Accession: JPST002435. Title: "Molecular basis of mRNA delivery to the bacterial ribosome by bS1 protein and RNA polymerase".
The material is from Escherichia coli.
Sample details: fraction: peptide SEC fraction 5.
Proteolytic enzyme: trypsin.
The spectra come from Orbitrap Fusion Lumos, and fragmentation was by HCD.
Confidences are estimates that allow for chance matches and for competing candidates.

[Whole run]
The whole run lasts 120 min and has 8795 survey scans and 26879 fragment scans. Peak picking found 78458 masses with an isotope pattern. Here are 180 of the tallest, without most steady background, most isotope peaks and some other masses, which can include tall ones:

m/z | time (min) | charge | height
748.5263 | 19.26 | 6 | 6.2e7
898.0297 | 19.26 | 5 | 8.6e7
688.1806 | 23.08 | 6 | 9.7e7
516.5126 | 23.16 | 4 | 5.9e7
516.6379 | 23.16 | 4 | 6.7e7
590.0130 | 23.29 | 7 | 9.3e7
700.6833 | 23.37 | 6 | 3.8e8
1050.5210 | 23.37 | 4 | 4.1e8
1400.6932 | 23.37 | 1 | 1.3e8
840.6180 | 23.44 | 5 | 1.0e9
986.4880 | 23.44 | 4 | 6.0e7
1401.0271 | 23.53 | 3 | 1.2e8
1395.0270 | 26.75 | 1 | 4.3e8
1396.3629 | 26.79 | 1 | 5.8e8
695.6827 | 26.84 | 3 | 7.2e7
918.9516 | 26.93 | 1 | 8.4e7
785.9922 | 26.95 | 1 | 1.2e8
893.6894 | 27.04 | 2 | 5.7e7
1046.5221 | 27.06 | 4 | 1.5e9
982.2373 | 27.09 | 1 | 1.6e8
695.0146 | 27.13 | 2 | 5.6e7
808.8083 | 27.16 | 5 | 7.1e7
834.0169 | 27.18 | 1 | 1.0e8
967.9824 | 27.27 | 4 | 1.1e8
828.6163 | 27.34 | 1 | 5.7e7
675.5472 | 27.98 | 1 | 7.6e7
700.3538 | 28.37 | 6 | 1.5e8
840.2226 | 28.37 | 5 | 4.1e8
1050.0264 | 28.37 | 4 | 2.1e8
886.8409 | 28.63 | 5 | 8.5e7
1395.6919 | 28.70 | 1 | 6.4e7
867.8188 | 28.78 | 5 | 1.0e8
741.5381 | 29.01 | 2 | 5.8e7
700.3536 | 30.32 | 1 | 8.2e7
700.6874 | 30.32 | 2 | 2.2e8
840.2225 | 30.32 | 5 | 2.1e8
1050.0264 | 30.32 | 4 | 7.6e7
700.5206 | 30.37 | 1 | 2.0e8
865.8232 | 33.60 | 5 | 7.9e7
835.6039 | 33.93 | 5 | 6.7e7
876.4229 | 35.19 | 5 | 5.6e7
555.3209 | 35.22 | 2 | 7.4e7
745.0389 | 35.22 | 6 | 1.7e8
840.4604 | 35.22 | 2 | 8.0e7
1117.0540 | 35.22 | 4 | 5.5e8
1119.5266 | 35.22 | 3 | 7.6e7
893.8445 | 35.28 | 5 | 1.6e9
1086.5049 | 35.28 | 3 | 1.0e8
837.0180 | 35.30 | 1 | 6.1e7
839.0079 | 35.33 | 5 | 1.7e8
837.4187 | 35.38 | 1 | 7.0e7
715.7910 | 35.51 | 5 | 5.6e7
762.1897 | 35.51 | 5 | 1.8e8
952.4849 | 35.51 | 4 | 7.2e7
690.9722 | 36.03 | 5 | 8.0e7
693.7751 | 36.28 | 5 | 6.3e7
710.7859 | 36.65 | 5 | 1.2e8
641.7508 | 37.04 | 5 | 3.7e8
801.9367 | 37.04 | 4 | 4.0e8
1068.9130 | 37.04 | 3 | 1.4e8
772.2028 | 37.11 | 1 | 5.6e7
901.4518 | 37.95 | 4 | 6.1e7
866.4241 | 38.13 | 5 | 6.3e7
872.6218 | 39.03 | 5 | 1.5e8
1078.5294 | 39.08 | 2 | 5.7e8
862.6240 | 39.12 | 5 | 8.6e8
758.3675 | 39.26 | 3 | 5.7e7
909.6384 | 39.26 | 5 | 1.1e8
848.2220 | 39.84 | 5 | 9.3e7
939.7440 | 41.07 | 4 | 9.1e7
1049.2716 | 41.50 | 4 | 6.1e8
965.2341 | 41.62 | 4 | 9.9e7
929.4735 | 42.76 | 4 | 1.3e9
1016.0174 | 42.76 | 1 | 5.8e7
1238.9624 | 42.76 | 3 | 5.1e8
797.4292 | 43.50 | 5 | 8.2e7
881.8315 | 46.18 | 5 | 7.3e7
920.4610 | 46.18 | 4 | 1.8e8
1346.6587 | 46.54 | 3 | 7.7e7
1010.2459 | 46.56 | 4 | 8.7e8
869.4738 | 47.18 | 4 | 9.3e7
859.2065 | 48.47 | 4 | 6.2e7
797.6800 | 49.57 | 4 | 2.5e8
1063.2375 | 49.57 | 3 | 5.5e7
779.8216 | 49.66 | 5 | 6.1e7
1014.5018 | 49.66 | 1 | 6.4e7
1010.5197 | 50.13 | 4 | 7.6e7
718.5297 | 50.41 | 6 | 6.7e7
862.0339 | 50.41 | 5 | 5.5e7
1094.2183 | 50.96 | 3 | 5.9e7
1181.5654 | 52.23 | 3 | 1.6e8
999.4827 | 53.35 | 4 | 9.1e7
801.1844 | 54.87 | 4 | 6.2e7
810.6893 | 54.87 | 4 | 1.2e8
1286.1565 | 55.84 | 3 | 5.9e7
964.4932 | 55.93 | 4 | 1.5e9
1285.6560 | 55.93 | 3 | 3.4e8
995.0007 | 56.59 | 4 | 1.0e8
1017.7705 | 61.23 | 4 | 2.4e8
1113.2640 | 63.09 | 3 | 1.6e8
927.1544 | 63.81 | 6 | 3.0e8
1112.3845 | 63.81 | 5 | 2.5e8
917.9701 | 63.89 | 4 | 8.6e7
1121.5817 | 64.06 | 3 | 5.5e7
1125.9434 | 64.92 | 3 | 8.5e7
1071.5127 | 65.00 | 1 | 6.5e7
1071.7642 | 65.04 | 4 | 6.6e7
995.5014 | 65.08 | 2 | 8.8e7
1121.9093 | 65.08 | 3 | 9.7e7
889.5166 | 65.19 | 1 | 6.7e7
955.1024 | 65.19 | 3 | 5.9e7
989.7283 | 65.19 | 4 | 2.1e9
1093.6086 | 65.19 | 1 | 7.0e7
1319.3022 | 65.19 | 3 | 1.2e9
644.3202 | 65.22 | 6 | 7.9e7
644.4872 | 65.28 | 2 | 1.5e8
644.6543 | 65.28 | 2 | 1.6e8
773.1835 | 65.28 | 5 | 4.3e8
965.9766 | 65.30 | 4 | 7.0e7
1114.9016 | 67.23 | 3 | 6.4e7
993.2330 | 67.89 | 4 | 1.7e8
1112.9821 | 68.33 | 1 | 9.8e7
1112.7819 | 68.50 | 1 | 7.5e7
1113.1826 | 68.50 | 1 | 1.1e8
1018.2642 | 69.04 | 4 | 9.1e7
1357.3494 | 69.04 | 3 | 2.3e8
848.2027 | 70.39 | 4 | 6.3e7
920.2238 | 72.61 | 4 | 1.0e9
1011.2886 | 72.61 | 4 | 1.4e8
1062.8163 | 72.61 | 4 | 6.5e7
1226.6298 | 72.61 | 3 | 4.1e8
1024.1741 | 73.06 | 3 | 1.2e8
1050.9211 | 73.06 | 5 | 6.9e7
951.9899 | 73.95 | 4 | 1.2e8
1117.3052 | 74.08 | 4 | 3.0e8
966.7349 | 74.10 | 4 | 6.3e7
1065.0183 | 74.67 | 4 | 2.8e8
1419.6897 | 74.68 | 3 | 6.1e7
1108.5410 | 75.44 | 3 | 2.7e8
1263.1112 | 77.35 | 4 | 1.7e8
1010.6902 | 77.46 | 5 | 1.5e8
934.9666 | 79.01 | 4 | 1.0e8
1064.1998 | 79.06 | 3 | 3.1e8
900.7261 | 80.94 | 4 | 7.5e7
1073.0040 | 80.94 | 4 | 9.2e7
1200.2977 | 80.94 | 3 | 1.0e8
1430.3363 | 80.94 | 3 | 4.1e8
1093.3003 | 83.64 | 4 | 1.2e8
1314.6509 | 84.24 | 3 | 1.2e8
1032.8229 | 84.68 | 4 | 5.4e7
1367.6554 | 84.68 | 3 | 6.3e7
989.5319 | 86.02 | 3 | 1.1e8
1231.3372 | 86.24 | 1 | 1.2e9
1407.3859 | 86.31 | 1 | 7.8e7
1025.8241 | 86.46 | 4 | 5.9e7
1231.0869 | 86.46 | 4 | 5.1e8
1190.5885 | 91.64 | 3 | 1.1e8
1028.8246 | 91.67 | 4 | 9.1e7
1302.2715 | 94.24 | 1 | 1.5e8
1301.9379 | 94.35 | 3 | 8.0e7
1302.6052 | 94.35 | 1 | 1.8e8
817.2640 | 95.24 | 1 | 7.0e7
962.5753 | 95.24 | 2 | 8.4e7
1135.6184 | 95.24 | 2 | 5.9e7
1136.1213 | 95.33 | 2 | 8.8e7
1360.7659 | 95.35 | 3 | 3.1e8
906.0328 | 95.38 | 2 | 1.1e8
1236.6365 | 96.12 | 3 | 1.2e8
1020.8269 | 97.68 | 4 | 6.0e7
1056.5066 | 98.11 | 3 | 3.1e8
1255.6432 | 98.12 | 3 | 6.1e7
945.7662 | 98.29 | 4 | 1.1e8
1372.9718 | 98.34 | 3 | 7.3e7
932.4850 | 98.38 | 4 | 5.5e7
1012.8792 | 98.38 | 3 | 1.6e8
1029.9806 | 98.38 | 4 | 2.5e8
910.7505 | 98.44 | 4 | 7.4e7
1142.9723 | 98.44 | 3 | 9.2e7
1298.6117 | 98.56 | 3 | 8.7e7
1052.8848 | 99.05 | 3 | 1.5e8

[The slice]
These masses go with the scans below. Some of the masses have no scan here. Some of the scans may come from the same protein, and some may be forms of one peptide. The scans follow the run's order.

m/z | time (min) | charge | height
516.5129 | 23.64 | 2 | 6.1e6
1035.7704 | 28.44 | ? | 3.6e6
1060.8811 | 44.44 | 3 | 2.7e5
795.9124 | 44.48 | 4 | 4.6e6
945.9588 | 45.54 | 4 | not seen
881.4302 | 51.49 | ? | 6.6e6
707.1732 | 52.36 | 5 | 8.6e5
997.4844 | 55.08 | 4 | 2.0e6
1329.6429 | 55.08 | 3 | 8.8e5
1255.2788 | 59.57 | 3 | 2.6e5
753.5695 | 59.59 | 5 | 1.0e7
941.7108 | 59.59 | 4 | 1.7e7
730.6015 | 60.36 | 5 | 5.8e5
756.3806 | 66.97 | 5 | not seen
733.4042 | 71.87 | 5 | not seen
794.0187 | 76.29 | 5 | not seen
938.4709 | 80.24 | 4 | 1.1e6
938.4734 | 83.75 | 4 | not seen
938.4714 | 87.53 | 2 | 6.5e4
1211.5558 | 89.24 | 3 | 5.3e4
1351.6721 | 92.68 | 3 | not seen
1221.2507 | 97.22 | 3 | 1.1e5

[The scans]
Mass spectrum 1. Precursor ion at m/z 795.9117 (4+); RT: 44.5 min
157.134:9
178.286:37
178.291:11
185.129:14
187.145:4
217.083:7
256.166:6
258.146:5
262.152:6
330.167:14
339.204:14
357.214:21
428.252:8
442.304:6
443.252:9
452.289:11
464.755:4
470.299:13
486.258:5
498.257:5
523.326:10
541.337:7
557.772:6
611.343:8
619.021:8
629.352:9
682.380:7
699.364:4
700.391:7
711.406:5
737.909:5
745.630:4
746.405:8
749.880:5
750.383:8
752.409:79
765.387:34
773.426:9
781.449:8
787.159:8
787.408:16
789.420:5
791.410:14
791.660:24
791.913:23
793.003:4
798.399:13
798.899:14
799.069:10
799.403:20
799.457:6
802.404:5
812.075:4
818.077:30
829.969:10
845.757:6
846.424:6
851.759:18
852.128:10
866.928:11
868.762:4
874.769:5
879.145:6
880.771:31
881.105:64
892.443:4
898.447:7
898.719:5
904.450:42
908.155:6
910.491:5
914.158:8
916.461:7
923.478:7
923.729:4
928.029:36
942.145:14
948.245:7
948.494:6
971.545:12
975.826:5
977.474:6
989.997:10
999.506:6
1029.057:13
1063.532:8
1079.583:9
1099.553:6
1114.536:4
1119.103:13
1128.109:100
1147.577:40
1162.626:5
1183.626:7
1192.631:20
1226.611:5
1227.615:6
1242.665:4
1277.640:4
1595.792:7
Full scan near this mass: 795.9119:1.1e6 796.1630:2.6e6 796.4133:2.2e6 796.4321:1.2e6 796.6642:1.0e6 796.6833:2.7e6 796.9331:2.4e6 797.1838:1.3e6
ID: IAATLASTGTPAFFVHPAEALHGDLGMIESR, probability 0.99
Source protein: Arabinose 5-phosphate isomerase GutQ (gutQ, Q8X4S5)
Fragment annotation:
y25+++ isotope: 881.105
y26+++: 904.450
y21++: 1147.577
y21+++: 765.387
y25+++: 880.771
y23+++: 818.077
prec-NH3++++: 791.660
prec-NH3++++ isotope: 791.913
b4: 357.214
y22+++ isotope: 799.403
y24+++: 851.759
b4-H2O: 339.204
b2: 185.129
y15++ isotope: 798.899
prec-H2O++++: 791.410
y27+++: 942.145
y15++: 798.399
b5: 470.299
b5-H2O: 452.289
y16++: 866.928
y22+++: 799.069
y18++: 989.997
b6-H2O: 523.326
a2: 157.134
y14++ isotope: 750.383
y19++: 1063.532
b6: 541.337
y17++: 916.461
y15: 1595.792
y2: 262.152
y11: 1227.615
y9: 977.474
a5: 442.304
y10++: 557.772
b3: 256.166
y29+++: 999.506
y28+++: 975.826
b8-H2O: 711.406
y14++: 749.880
y23++: 1226.611
internal-PAFFVH: 699.364
y10: 1114.536
Probably co-isolated: TDLISVAVEPTDSPVIAQALAGEEIKPGPHK (4+, m/z 796.43): b2 217.083, b3 330.167, b4 443.252, b6 629.352, b7 700.391, b8 799.457, y11 1162.626

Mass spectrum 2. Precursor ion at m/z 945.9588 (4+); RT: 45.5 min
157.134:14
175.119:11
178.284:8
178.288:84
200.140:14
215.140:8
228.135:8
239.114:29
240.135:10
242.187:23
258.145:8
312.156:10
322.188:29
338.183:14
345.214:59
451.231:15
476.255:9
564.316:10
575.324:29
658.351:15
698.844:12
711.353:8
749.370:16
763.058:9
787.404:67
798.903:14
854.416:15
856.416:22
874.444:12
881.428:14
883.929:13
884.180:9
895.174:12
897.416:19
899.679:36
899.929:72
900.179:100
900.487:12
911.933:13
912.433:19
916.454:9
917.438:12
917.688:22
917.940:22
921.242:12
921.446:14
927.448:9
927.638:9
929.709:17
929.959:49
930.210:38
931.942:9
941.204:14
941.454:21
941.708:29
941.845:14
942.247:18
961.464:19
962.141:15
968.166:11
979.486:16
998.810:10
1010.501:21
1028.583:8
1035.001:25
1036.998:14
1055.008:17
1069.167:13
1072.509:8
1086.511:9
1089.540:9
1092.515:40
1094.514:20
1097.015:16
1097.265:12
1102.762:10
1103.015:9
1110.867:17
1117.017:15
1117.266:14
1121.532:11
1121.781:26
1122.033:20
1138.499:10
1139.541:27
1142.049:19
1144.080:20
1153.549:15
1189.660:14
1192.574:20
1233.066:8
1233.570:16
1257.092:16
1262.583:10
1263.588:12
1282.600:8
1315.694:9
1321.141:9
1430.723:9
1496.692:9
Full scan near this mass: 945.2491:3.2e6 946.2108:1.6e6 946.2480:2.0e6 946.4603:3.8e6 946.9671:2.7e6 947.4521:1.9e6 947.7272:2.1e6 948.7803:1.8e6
ID: IAHELM[Oxidation]ADLEKETVDFVDNYDGTEKIPDVMPTK picked at isotope +1, probability 0.99
Source protein: DNA gyrase subunit A (gyrA, P0AES4)
Fragment annotation:
y31++++ 2nd isotope: 900.179
y31++++ isotope: 899.929
y7: 787.404
y3: 345.214
b16++: 929.959
y19++: 1092.515
y31++++: 899.679
b3: 322.188
y5: 575.324
prec-NH3++++ isotope: 941.708
b10: 1139.541
y18++: 1035.001
internal-KI: 242.187
y32++++ isotope: 917.688
y32++++ 2nd isotope: 917.940
b15++: 856.416
prec-NH3++++: 941.454
b9: 1010.501
y21++: 1192.574
y16++ isotope: 912.433
y20++: 1142.049
b8: 897.416
y17++: 961.464
prec-CH4SO++++: 929.709
b17++: 979.486
y22++: 1257.092
b13++: 749.370
b21++ isotope: 1233.570
y30+++: 1153.549
y12++: 658.351
b4: 451.231
y15++: 854.416
prec-H2O++++: 941.204
a2: 157.134
b16-NH3++: 921.446
b18++: 1036.998
b14++: 798.903
b28+++: 1069.167
y16++: 911.933
y32++++: 917.438
b12++: 698.844
y8: 900.487
b10-H2O: 1121.532
b5: 564.316
internal-PDV: 312.156
internal-EK-H2O: 240.135
y4: 476.255
y12: 1315.694
y23++: 1321.141
y13: 1430.723
b21++: 1233.066
internal-EK: 258.145
y9: 1028.583
b6: 711.353

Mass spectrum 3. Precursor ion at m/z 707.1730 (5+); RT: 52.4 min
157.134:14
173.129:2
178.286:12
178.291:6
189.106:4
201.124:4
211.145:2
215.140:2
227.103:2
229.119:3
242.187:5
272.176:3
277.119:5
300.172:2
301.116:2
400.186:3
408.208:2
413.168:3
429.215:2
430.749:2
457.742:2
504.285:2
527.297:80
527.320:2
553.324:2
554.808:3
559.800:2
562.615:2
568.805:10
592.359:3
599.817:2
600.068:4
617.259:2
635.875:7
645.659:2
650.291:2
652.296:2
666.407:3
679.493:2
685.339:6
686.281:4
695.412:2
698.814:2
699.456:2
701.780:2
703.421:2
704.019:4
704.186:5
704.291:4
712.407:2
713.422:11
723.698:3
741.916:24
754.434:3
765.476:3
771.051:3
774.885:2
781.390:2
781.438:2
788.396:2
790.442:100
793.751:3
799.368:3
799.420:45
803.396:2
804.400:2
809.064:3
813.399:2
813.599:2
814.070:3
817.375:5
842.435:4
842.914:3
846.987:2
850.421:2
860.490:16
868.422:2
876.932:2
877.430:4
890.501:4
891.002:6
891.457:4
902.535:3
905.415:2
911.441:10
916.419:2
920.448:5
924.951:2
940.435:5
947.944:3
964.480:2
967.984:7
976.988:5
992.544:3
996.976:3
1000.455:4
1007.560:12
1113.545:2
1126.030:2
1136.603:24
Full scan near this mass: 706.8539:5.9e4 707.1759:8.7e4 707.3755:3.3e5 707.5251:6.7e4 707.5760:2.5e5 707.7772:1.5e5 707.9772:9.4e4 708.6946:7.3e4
ID: KAGLETLFFEPEGEGFSLPPDSPALHVIQHIR, probability 0.99
Source protein: UvrABC system protein C (uvrC, P0A8G2)
Fragment annotation:
y14++: 790.442
y14+++: 527.297
y22+++: 799.420
y13++: 741.916
b10: 1136.603
b8: 860.490
b9: 1007.560
b7: 713.422
b10++: 568.805
b17-H2O++: 911.441
y11++: 635.875
b18-H2O++: 967.984
y16++ isotope: 891.002
b18++: 976.988
b17++: 920.448
internal-FE: 277.119
y16++: 890.501
y23+++: 842.435
internal-SL: 201.124
y24+++: 891.457
y7: 902.535
y18++: 992.544
y10++: 592.359
y5: 666.407
internal-EPEG: 413.168
y6: 765.476
b8++: 430.749
internal-PEGEGF: 617.259
internal-EP: 227.103
y15++: 846.987
internal-LP: 211.145
b16-NH3++: 868.422
internal-TL: 215.140
b15++: 803.396
b9++: 504.285
b10-H2O++: 559.800
internal-SL-CO: 173.129
b14++: 774.885
y14-H2O++: 781.438
b7-H2O: 695.412
y4: 553.324
b16++: 876.932

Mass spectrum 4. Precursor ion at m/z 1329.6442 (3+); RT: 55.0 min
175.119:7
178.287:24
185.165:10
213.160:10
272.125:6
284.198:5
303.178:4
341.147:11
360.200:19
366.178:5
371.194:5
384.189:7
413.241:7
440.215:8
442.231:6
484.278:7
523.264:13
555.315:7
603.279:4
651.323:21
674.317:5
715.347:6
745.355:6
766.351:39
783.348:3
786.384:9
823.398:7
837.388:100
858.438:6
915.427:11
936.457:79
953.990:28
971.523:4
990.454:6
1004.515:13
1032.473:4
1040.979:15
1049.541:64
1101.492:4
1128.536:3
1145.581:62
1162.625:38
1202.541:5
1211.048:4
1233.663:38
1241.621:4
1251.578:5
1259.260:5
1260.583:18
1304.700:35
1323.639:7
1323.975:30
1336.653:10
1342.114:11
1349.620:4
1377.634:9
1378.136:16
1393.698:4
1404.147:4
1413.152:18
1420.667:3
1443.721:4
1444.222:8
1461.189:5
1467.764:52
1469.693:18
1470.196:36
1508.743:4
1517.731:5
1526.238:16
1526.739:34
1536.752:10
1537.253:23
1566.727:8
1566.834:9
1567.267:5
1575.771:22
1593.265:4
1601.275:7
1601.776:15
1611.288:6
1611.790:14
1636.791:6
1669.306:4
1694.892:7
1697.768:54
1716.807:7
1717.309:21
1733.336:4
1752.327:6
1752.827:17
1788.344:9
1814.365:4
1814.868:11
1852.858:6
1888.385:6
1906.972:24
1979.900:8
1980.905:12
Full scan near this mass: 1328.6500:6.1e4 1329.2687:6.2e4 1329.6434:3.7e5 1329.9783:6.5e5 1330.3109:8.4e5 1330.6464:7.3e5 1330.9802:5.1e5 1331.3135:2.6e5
ID: IVAEAAC[Carbamidomethyl]AEGETIHNMPGGATPDQVYAALLVADQYGQR, probability 0.99
Source protein: Glycerol dehydrogenase (gldA, P0A9S5)
Fragment annotation:
y7: 837.388
y8: 936.457
y9: 1049.541
y22++: 1145.581
b16: 1697.768
y13: 1467.764
y6: 766.351
y11: 1233.663
y10: 1162.625
b29++ isotope: 1470.196
y12: 1304.700
b30++ isotope: 1526.739
prec-NH3+++: 1323.975
y17++: 953.990
y17: 1906.972
y29++ isotope: 1537.253
b31++: 1575.771
y32++ isotope: 1717.309
y5: 651.323
y3: 360.200
b25++: 1260.583
b29++: 1469.693
b28++: 1413.152
y33++ isotope: 1752.827
b27++ isotope: 1378.136
b30++: 1526.238
y30++ isotope: 1601.776
b21++: 1040.979
b32++ isotope: 1611.790
y18++: 1004.515
y4: 523.264
b20 isotope: 1980.905
b9: 915.427
b35++ isotope: 1814.868
b26++: 1342.114
internal-PDQ: 341.147
y29++: 1536.752
y25++: 1336.653
a2: 185.165
b2: 213.160
y14: 1566.834
b8: 786.384
b27++: 1377.634
y27++ isotope: 1444.222
b20: 1979.900
b15: 1566.727
internal-PDQV: 440.215
y1: 175.119
y32++: 1716.807
b6: 555.315
y30++: 1601.275
b5: 484.278
internal-PGGAT: 384.189
y15: 1694.892
b4: 413.241
prec-H2O+++: 1323.639
y33++: 1752.327
b20++: 990.454
internal-AEA: 272.125
b7: 715.347
y31++: 1636.791
b32++: 1611.288
b25-H2O++: 1251.578
b12: 1202.541
internal-PDQVYA: 674.317
b3: 284.198
internal-VAEA: 371.194
b31-NH3++: 1567.267
b29-NH3++: 1461.189
b30-NH3++: 1517.731
b11: 1101.492
internal-PDQVY: 603.279
b35++: 1814.365
y27++: 1443.721
b21-NH3++: 1032.473
b24++: 1211.048
y2: 303.178
b28-H2O++: 1404.147

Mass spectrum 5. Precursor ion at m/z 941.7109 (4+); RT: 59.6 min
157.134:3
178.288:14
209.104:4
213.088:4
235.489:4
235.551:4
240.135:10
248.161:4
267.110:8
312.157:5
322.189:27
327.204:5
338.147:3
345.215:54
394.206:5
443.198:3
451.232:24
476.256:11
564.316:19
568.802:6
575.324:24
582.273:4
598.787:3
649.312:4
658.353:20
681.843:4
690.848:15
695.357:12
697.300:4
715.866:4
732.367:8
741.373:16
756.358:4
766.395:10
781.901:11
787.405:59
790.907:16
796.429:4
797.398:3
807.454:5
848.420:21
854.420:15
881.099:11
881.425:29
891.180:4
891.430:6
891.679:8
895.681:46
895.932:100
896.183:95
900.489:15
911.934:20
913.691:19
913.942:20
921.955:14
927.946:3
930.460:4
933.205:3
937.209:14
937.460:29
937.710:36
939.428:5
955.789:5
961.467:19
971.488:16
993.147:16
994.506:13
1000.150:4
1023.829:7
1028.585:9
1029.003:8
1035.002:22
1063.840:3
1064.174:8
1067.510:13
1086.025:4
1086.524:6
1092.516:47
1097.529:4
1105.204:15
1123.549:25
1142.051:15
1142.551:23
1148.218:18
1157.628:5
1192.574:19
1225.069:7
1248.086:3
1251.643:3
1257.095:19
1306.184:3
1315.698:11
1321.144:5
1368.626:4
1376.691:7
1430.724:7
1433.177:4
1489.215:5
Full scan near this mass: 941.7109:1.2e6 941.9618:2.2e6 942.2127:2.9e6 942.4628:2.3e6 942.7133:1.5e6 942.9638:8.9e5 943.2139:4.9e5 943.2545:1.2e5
ID: IAHELMADLEKETVDFVDNYDGTEKIPDVMPTK, probability 0.99
Source protein: DNA gyrase subunit A (gyrA, P0AES4)
Fragment annotation:
y31++++ isotope: 895.932
y31++++ 2nd isotope: 896.183
y7: 787.405
y3: 345.215
y19++: 1092.516
y31++++: 895.681
prec-NH3++++ isotope: 937.710
prec-NH3++++: 937.460
b8: 881.425
b3: 322.189
b10: 1123.549
b4: 451.232
y5: 575.324
y20++ isotope: 1142.551
y18++: 1035.002
b15++: 848.420
y12++: 658.353
y16++: 911.934
b5: 564.316
y22++: 1257.095
y21++: 1192.574
y17++: 961.467
y30+++: 1148.218
b14++: 790.907
b26+++: 993.147
b13++: 741.373
b17++: 971.488
b12++: 690.848
y29+++: 1105.204
y15++: 854.420
y20++: 1142.051
y8: 900.489
b16++: 921.955
prec-H2O++++: 937.209
y28+++: 1067.510
b9: 994.506
b6: 695.357
y23+++: 881.099
b14-H2O++: 781.901
y12: 1315.698
y4: 476.256
b7: 766.395
y9: 1028.585
internal-HE: 267.110
b28+++ isotope: 1064.174
b13-H2O++: 732.367
b18++: 1029.003
y27+++: 1023.829
y13: 1430.724
b21++: 1225.069
b19++ isotope: 1086.524
b26++: 1489.215
internal-PDV: 312.157
y23++: 1321.144
y7++: 394.206
y10: 1157.628
y3-H2O: 327.204
y2: 248.161
internal-PD: 213.088
b19++: 1086.025
y13++: 715.866
internal-AH: 209.104
y26+++: 1000.150
b24++: 1368.626
b12-H2O++: 681.843
b11: 1251.643
internal-AHE: 338.147
y22-H2O++: 1248.086
b28+++: 1063.840
a2: 157.134
y14++: 797.398
internal-PDVM: 443.198

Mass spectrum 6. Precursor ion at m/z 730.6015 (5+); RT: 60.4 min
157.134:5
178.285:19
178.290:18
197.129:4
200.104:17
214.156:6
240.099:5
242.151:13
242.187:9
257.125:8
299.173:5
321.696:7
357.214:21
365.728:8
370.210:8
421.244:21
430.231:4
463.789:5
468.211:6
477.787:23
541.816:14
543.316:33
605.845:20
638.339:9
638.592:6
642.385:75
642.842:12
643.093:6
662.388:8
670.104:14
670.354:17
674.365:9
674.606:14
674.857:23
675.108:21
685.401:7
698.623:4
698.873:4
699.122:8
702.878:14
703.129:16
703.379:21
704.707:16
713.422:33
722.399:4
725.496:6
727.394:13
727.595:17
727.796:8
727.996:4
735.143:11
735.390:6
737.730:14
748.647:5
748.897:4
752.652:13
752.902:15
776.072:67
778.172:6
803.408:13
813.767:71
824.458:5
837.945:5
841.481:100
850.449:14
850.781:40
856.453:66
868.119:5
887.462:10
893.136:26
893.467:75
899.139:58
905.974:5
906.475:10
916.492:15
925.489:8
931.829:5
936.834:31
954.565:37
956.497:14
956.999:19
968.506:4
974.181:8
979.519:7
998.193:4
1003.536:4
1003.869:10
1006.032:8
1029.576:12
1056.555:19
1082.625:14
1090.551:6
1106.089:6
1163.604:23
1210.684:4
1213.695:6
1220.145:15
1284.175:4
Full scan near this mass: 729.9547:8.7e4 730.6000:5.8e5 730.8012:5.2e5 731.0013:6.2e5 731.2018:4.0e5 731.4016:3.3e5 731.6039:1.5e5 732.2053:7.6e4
ID: KTEALVAQIQQIDVTVTHTETEALLLEHNYIK, probability 0.99
Source protein: UvrABC system protein C (uvrC, P0A8G2)
Fragment annotation:
b8: 841.481
b6: 642.385
y21+++: 813.767
y20+++: 776.072
y22+++: 856.453
y23+++: 899.139
b9: 954.565
b5: 543.316
b7: 713.422
y24+++: 936.834
b9++: 477.787
y20++: 1163.604
b7++: 357.214
b8++: 421.244
b11++: 605.845
y18++: 1056.555
y16++ isotope: 956.999
internal-AQ: 200.104
y18+++: 704.707
y7: 916.492
y21++: 1220.145
y16++: 956.497
b10++: 541.816
b10: 1082.625
y19+++: 737.730
internal-QI: 242.151
y6: 803.408
y8: 1029.576
y15++ isotope: 906.475
y2-H2O: 242.187
y5: 674.365
internal-QQ: 257.125
b12++: 662.388
y17++: 1006.032
internal-QIQ: 370.210
y25+++: 979.519
b6++: 321.696
internal-QI-CO: 214.156
y19++: 1106.089
y10: 1213.695
y15++: 905.974
internal-VAQ: 299.173
b8-NH3: 824.458
b4: 430.231
b11: 1210.684
y12++: 722.399
y22++: 1284.175

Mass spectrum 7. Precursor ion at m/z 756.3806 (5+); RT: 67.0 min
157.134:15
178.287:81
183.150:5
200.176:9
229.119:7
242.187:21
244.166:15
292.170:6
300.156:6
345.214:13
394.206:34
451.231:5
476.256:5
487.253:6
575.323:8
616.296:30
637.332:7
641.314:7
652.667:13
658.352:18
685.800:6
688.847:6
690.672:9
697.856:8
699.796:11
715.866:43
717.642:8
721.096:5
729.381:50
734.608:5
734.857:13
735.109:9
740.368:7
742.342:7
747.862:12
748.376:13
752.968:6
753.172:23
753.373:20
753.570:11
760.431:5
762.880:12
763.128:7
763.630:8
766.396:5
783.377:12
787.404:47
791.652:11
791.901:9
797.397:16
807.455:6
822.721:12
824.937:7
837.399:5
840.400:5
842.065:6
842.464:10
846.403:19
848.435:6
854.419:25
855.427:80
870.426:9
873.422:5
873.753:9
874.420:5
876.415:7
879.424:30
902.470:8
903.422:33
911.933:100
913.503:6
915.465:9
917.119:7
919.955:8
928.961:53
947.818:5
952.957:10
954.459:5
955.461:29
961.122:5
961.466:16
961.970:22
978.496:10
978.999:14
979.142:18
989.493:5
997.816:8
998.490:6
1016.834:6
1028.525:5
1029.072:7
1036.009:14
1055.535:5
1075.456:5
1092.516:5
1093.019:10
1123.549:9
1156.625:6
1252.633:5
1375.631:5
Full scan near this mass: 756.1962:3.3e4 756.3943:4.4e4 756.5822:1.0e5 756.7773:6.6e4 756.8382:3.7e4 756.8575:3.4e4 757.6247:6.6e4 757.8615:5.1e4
Compared with scan 5, this peptide measures about 14.05 Da heavier. The peaks in common include that scan's y7++, y12++, y13++, y14++, y15++, y16++, y17++ and y19++. Moved by the same mass, divided by the ion's charge: that scan's b15++ to 855.427, b16++ to 928.961, b17++ to 978.496, b18++ to 1036.009, b24++ to 1375.631.
ID: IAHELMADLEKE[Methyl]TVDFVDNYDGTEKIPDVMPTK, probability 0.65; alternatively IAHELMADLEK[Methyl]ETVDFVDNYDGTEKIPDVMPTK, probability 0.15; alternatively IAHELMADLE[Methyl]KETVDFVDNYDGTEKIPDVMPTK, probability 0.05
Localization is not certain.
Source protein: DNA gyrase subunit A (gyrA, P0AES4)
Fragment annotation (top candidate):
y16++: 911.933
b15++: 855.427
b16++: 928.961
y7: 787.404
y13++: 715.866
y7++: 394.206
y16-NH3++: 903.422
y15++: 854.419
prec-NH3^5 isotope: 753.172
y17++ isotope: 961.970
internal-KI: 242.187
prec-NH3^5 2nd isotope: 753.373
y12++: 658.352
y17++: 961.466
y14++: 797.397
a2: 157.134
b18++: 1036.009
b17++ isotope: 978.999
b13++: 748.376
y3: 345.214
b17+++: 652.667
b20+++: 783.377
prec-NH3^5 3rd isotope: 753.570
b17++: 978.496
y19++ isotope: 1093.019
y17-NH3++: 952.957
b10: 1123.549
y5: 575.323
b26+++: 997.816
b16-H2O++: 919.955
b12++: 697.856
internal-DL: 229.119
y17+++: 641.314
b12-H2O++: 688.847
prec-NH3^5: 752.968
internal-ADL: 300.156
b4: 451.231
b7: 766.396
y4: 476.256
b24++: 1375.631
y19++: 1092.516

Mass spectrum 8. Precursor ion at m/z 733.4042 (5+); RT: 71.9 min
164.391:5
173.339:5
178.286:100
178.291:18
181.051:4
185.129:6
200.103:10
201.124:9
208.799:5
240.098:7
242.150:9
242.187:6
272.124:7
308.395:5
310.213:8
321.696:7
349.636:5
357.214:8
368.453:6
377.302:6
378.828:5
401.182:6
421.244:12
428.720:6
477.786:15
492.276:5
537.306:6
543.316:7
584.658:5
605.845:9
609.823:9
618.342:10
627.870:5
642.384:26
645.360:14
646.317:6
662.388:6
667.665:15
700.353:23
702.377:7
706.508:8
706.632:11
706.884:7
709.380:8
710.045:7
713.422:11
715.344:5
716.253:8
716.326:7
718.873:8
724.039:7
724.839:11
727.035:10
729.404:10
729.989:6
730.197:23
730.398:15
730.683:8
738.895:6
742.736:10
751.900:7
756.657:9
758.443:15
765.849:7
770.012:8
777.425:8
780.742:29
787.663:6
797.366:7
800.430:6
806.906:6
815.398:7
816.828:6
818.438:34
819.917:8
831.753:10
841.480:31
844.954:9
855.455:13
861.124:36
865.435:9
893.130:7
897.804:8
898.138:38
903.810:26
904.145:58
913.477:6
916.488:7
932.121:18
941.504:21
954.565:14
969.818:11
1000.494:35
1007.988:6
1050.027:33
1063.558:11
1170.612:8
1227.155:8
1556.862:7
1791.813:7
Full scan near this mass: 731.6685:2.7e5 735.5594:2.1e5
ID: KTEALVAQIQQIDVTVTHTETE[Methyl]ALLLEHNYIK, probability 0.30
Source protein: UvrABC system protein C (uvrC, P0A8G2), if the peptide is right
Fragment annotation:
y23+++ isotope: 904.145
y22+++: 861.124
y21+++: 818.438
b8: 841.480
y20+++: 780.742
y23+++: 903.810
b6: 642.384
y24+++: 941.504
b9++: 477.786
b9: 954.565
b8++: 421.244
y18++: 1063.558
b7: 713.422
y12++: 729.404
b11++: 605.845
y18+++: 709.380
y20++: 1170.612
b7++: 357.214
y21++: 1227.155
b5: 543.316
y7: 916.488
b6++: 321.696
prec-NH3^5: 729.989
y4: 537.306
b12++: 662.388
y2-H2O: 242.187

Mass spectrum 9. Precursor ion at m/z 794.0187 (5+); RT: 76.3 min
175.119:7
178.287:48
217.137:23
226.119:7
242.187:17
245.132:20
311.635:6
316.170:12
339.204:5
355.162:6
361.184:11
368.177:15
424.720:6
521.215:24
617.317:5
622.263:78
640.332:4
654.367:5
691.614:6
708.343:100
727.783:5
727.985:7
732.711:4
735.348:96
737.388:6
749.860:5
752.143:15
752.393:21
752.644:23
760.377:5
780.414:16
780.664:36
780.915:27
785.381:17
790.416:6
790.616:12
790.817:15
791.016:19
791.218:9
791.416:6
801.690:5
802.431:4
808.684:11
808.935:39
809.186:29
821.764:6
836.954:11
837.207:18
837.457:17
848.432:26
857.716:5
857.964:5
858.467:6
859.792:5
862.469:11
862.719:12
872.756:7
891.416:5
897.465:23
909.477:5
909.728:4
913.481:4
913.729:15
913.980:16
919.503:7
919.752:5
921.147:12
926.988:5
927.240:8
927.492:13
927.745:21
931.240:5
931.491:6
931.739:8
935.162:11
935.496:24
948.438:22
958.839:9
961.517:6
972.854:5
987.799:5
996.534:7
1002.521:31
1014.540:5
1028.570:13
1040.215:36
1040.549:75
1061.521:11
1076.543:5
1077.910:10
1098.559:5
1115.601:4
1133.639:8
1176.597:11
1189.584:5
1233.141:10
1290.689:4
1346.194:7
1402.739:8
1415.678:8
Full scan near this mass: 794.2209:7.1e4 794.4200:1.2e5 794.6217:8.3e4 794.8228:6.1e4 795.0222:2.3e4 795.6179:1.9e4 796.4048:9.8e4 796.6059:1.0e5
ID: MIAPQLPEC[Carbamidomethyl]ILHELTERPHPFPLGIDLILTC[Carbamidomethyl]GER, probability 0.90
Source protein: Alpha-D-ribose 1-methylphosphonate 5-triphosphate synthase subunit PhnH (phnH, P16686)
Fragment annotation:
y6: 735.348
y5: 622.263
b27+++ isotope: 1040.549
b27+++: 1040.215
b26+++: 1002.521
y7: 848.432
y4: 521.215
a2: 217.137
b2: 245.132
prec-NH3^5 2nd isotope: 791.016
prec-NH3^5 isotope: 790.817
y6++: 368.177
b3: 316.170
prec-NH3^5: 790.616
y3: 361.184
b28+++: 1077.910
prec-NH3^5 3rd isotope: 791.218
y1: 175.119
y7++: 424.720
y5++: 311.635
prec-H2O^5: 790.416
y8: 961.517
b6: 654.367
internal-PQL: 339.204
y9: 1076.543
b29+++: 1115.601
y14++: 802.431

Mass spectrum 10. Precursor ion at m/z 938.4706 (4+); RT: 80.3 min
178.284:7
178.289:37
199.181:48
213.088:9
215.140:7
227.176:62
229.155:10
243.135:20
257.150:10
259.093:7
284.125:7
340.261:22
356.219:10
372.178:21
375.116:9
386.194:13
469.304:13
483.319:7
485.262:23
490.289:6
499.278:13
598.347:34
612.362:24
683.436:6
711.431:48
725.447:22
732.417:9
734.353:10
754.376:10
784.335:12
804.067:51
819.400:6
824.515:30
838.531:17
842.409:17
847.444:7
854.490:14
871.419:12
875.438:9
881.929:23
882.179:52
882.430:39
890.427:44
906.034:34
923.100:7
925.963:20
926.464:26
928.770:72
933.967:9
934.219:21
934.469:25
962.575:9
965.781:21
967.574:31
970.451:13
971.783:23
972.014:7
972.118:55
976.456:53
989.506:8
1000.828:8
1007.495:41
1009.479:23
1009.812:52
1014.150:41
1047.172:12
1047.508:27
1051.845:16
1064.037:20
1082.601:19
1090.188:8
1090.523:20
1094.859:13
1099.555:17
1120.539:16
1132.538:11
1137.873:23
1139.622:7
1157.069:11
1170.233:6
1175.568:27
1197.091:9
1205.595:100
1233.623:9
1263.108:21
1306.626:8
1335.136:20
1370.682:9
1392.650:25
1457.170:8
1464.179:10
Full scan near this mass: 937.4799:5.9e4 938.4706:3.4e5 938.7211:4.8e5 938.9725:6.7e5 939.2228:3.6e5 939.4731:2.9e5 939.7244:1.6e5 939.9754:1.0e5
ID: LIIEELLE[Methyl]DGSDPDALYTIEHHLSADDLETLEK, probability 0.55; alternatively LIIEE[Methyl]LLEDGSDPDALYTIEHHLSADDLETLEK, probability 0.20; alternatively LIIE[Methyl]ELLEDGSDPDALYTIEHHLSADDLETLEK, probability 0.10
Localization is not certain.
Source protein: Regulator of ribonuclease activity B (rraB, P0AF91)
Fragment annotation (top candidate):
y21++: 1205.595
y25+++: 928.770
b2: 227.176
y26+++: 976.456
y31++++ isotope: 882.179
y21+++: 804.067
a2: 199.181
b6: 711.431
y24+++: 890.427
y17++: 1007.495
y27+++: 1014.150
y31++++ 2nd isotope: 882.430
b5: 598.347
b8: 967.574
b7: 824.515
y31+++: 1175.568
y16++ isotope: 926.464
prec-NH3++++ isotope: 934.469
y25++: 1392.650
internal-IIEE: 485.262
y31++++: 881.929
y30+++: 1137.873
b3: 340.261
prec-NH3++++: 934.219
y22++: 1263.108
internal-IEE: 372.178
y16++: 925.963
y18++: 1064.037
internal-IE: 243.135
y24++: 1335.136
b9: 1082.601
y22+++: 842.409
y19++: 1099.555
y28+++: 1051.845
y10: 1120.539
internal-ELLE[Methyl]: 499.278
y29+++: 1094.859
b4: 469.304
y23+++: 871.419
y20++: 1157.069
internal-IIE: 356.219
internal-LE[Methyl]-CO: 229.155
y26++: 1464.179
y13++: 754.376
internal-LE[Methyl]: 257.150
internal-DGSD: 375.116
prec-H2O++++: 933.967
internal-DP: 213.088
y11: 1233.623
y6: 732.417
y21-NH3++: 1197.091
y12: 1370.682
y15++: 875.438
y23++: 1306.626
internal-EE: 259.093
b10: 1139.622
y7: 847.444
internal-PDA: 284.125
internal-TI: 215.140
y4: 490.289
a6: 683.436

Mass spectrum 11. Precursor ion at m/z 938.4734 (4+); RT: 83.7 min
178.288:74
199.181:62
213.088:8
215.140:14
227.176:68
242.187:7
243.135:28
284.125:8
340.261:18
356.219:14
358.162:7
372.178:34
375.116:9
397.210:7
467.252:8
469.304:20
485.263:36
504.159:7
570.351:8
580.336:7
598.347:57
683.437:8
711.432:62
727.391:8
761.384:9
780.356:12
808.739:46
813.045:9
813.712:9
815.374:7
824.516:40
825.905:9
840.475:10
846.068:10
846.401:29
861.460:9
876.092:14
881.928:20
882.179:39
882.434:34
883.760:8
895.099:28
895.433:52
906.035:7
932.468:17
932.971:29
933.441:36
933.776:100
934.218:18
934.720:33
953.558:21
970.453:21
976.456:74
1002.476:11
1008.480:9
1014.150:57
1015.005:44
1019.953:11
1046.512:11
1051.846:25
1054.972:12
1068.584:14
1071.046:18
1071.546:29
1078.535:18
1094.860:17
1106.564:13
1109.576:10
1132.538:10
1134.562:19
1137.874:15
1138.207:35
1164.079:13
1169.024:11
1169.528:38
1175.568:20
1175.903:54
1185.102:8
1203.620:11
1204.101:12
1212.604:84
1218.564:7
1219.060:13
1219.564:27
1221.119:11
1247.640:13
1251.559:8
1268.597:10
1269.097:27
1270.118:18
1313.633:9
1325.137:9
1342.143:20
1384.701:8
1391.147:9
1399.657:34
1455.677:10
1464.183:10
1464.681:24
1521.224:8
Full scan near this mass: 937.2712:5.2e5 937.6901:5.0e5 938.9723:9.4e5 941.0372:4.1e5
ID: LIIEELLEDGSDPDALYTIEHHLSADDLETLE[Methyl]K, probability 0.35; alternatively LIIEELLEDGSDPDALYTIEHHLSADDLE[Methyl]TLEK, probability 0.35; alternatively LIIEELLEDGSDPDALYTIEHHLSADD[Methyl]LETLEK, probability 0.15
Localization is not certain.
Source protein: Regulator of ribonuclease activity B (rraB, P0AF91)
Fragment annotation (top candidate):
y25+++ isotope: 933.776
y21++: 1212.604
y26+++: 976.456
b2: 227.176
b6: 711.432
a2: 199.181
y27+++: 1014.150
b5: 598.347
y31+++ isotope: 1175.903
y24+++ isotope: 895.433
y21+++: 808.739
b7: 824.516
y31++++ isotope: 882.179
y25+++: 933.441
internal-IIEE: 485.263
y30+++ isotope: 1138.207
internal-IEE: 372.178
y25++: 1399.657
y31++++ 2nd isotope: 882.434
y18++ isotope: 1071.546
y16++: 932.971
internal-IE: 243.135
y24+++: 895.099
y28+++: 1051.846
y26++ isotope: 1464.681
b8: 953.558
y24++: 1342.143
y31++++: 881.928
y31+++: 1175.568
b4: 469.304
y10: 1134.562
y18++: 1071.046
y22++: 1270.118
prec-NH3++++: 934.218
b3: 340.261
y29+++: 1094.860
y30+++: 1137.874
internal-TI: 215.140
b9: 1068.584
y23+++: 876.092
internal-IIE: 356.219
y20++: 1164.079
y19++: 1106.564
y11: 1247.640
y21-NH3++: 1204.101
b27+++: 1002.476
y26++: 1464.183
y26-NH3++: 1455.677
y25-NH3++: 1391.147
y13++: 761.384
internal-DGSD: 375.116
y7: 861.460
y23++: 1313.633
y14++: 825.905
a6: 683.437
internal-DP: 213.088
y12: 1384.701
internal-PDA: 284.125
a5: 570.351
internal-LED: 358.162
b5-H2O: 580.336
internal-PDAL: 397.210

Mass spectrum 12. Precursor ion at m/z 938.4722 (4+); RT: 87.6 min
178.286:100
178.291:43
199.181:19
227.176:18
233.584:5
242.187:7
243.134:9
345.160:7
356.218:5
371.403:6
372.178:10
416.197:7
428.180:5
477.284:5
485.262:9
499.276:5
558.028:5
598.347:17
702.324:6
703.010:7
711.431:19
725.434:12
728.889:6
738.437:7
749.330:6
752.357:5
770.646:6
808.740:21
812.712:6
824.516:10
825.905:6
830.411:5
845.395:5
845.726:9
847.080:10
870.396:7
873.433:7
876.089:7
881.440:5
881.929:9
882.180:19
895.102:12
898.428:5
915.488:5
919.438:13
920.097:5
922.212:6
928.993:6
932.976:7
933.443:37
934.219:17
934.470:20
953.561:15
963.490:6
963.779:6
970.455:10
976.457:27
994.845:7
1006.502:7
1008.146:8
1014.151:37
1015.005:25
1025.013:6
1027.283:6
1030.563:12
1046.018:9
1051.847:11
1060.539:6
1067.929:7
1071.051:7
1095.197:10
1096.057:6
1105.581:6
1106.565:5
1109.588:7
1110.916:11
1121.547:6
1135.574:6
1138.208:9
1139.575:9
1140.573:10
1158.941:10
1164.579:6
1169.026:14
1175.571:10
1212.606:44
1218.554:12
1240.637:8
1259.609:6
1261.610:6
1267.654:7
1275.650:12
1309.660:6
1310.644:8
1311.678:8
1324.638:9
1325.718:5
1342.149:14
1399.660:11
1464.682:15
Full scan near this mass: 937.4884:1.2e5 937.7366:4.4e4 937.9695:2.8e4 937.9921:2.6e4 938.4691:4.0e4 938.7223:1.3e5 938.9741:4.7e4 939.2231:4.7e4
ID: LIIEELLEDGSDPDALYTIE[Methyl]HHLSADDLETLEK, probability 0.10; alternatively LIIEELLEDGSDPDALYTIEHHLSADDLE[Methyl]TLEK, probability 0.10; alternatively LIIEELLEDGSDPDALYTIEHHLSADDLETLE[Methyl]K, probability 0.10
Localization is not certain.
Source protein: Regulator of ribonuclease activity B (rraB, P0AF91), if the peptide is right
Fragment annotation (top candidate):
y21++: 1212.606
y25+++: 933.443
y27+++: 1014.151
y26+++: 976.457
y21+++: 808.740
prec-NH3++++ isotope: 934.470
b6: 711.431
y31++++ isotope: 882.180
a2: 199.181
b2: 227.176
b5: 598.347
prec-NH3++++: 934.219
b8: 953.561
y24++: 1342.149
y24+++: 895.102
y28+++: 1051.847
y25++: 1399.660
b7: 824.516
internal-IEE: 372.178
y22+++: 847.080
y31+++: 1175.571
internal-IIEE: 485.262
y31++++: 881.929
y16++: 932.976
y23+++: 876.089
y18++: 1071.051
y14++: 825.905
y22-NH3++: 1261.610
b30+++: 1121.547
b12-H2O: 1309.660
y7-NH3: 830.411
y19++: 1106.565
internal-IIE: 356.218

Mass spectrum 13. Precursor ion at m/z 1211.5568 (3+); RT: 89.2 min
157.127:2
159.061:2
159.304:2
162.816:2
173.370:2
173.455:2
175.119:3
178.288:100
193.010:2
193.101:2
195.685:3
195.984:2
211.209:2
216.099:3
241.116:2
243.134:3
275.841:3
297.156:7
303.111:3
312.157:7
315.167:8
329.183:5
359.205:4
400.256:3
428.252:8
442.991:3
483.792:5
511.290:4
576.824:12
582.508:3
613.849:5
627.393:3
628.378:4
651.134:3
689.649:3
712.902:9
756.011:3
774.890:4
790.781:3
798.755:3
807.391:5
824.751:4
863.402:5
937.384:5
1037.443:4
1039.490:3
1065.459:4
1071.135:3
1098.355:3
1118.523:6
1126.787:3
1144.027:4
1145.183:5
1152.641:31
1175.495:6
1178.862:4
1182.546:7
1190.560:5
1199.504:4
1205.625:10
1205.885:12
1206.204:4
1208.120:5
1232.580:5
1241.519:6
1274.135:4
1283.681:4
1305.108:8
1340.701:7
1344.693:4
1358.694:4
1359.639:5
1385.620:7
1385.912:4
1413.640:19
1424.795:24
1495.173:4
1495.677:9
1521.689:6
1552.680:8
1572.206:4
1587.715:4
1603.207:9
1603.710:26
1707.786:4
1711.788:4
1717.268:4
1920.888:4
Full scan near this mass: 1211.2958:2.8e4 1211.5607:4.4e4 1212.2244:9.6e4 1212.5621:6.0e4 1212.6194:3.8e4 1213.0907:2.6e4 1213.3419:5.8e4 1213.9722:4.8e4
ID: none found

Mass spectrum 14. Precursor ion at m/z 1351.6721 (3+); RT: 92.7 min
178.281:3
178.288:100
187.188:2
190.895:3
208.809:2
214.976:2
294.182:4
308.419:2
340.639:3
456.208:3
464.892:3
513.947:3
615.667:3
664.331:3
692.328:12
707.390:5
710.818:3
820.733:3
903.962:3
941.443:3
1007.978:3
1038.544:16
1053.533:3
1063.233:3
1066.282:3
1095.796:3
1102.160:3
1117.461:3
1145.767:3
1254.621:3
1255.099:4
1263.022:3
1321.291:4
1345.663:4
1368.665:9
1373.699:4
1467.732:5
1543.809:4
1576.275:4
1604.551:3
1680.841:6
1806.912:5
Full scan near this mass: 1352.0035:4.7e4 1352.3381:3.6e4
ID: AASDIYAPVSGEIVAVNDALSDSPELVNSEPYAGGWIFK picked at isotope +1, probability 0.90
Source protein: Glycine cleavage system H protein (gcvH, P0A6U0)
Fragment annotation:
y9: 1038.544
b7: 692.328
y12: 1368.665
y32++: 1680.841
y6: 707.390
y13: 1467.732
y16: 1806.912
b16: 1543.809
b14: 1373.699
prec-NH3+++: 1345.663
y2: 294.182
y23++: 1255.099
y11: 1254.621
y16++: 903.962
a7: 664.331

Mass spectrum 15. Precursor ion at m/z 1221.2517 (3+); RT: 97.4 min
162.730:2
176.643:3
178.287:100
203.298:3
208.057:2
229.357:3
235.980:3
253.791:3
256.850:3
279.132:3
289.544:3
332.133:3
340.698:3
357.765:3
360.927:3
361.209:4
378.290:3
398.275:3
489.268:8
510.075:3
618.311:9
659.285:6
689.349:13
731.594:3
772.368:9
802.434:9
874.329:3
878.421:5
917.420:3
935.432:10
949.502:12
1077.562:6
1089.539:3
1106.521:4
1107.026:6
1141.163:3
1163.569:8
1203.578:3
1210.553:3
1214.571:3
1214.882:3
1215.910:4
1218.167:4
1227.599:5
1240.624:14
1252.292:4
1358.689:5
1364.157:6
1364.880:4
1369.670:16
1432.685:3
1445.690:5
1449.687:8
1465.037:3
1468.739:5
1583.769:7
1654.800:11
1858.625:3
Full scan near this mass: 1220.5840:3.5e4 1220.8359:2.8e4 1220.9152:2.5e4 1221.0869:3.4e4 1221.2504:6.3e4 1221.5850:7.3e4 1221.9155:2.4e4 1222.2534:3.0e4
ID: EC[Carbamidomethyl]AVQALYSWQLSQN[Deamidated]DIADVEYQFLAEQDVK, probability 0.40; alternatively EC[Carbamidomethyl]AVQALYSWQLSQNDIADVEYQFLAEQDVK picked at isotope +1, probability 0.35; alternatively EC[Carbamidomethyl]AVQALYSWQLSQ[Deamidated]NDIADVEYQFLAEQDVK, probability 0.10
Source protein: Transcription antitermination protein NusB (nusB, P0A782)
Fragment annotation (top candidate):
y11: 1369.670
y10: 1240.624
y6: 689.349
y8: 949.502
y14: 1654.800
b8: 935.432
y7: 802.434
b7: 772.368
y5: 618.311
y4: 489.268
b12: 1449.687
y20++: 1163.569
y13: 1583.769
y19++: 1107.026
b6: 659.285
y23++: 1364.157
y9: 1077.562
y24++: 1445.690
y21++: 1227.599
y12: 1468.739
y3: 361.209
b8-H2O: 917.420

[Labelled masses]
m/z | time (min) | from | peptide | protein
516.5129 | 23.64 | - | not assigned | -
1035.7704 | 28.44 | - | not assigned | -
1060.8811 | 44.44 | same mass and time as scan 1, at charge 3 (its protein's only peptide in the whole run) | IAATLASTGTPAFFVHPAEALHGDLGMIESR | gutQ (rests on one peptide)
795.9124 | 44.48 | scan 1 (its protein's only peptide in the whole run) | IAATLASTGTPAFFVHPAEALHGDLGMIESR | gutQ (rests on one peptide)
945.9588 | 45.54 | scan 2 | IAHELM[Oxidation]ADLEKETVDFVDNYDGTEKIPDVMPTK picked at isotope +1 | gyrA
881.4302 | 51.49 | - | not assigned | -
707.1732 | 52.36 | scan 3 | KAGLETLFFEPEGEGFSLPPDSPALHVIQHIR | uvrC
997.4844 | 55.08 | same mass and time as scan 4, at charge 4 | IVAEAAC[Carbamidomethyl]AEGETIHNMPGGATPDQVYAALLVADQYGQR | gldA
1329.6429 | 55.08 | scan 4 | IVAEAAC[Carbamidomethyl]AEGETIHNMPGGATPDQVYAALLVADQYGQR | gldA
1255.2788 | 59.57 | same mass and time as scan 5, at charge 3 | IAHELMADLEKETVDFVDNYDGTEKIPDVMPTK | gyrA
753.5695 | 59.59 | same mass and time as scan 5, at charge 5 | IAHELMADLEKETVDFVDNYDGTEKIPDVMPTK | gyrA
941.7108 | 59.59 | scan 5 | IAHELMADLEKETVDFVDNYDGTEKIPDVMPTK | gyrA
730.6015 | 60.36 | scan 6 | KTEALVAQIQQIDVTVTHTETEALLLEHNYIK | uvrC
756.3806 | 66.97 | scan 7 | IAHELMADLEKE[Methyl]TVDFVDNYDGTEKIPDVMPTK (site uncertain) | gyrA
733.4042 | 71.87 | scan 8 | KTEALVAQIQQIDVTVTHTETE[Methyl]ALLLEHNYIK (only a guess) | uvrC, if the peptide is right
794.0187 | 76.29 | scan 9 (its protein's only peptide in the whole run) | MIAPQLPEC[Carbamidomethyl]ILHELTERPHPFPLGIDLILTC[Carbamidomethyl]GER | phnH (rests on one peptide)
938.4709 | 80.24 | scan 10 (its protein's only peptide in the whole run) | LIIEELLE[Methyl]DGSDPDALYTIEHHLSADDLETLEK (site uncertain) | rraB (rests on one peptide)
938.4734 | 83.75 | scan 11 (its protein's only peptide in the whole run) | LIIEELLEDGSDPDALYTIEHHLSADDLETLE[Methyl]K (site uncertain) | rraB (rests on one peptide)
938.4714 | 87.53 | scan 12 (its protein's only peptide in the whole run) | LIIEELLEDGSDPDALYTIE[Methyl]HHLSADDLETLEK (only a guess) | rraB, if the peptide is right (rests on one peptide)
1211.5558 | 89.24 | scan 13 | not assigned | -
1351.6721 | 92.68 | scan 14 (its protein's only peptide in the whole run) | AASDIYAPVSGEIVAVNDALSDSPELVNSEPYAGGWIFK picked at isotope +1 | gcvH (rests on one peptide)
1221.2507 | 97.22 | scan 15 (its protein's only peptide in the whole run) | EC[Carbamidomethyl]AVQALYSWQLSQN[Deamidated]DIADVEYQFLAEQDVK (modification uncertain) | nusB (rests on one peptide)

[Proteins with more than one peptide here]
- Scans 3 and 6: 2 peptides of UvrABC system protein C (uvrC, P0A8G2). These scans cover residues 55-86 and 503-534 of its 610 residues. Scan 8 may belong here too.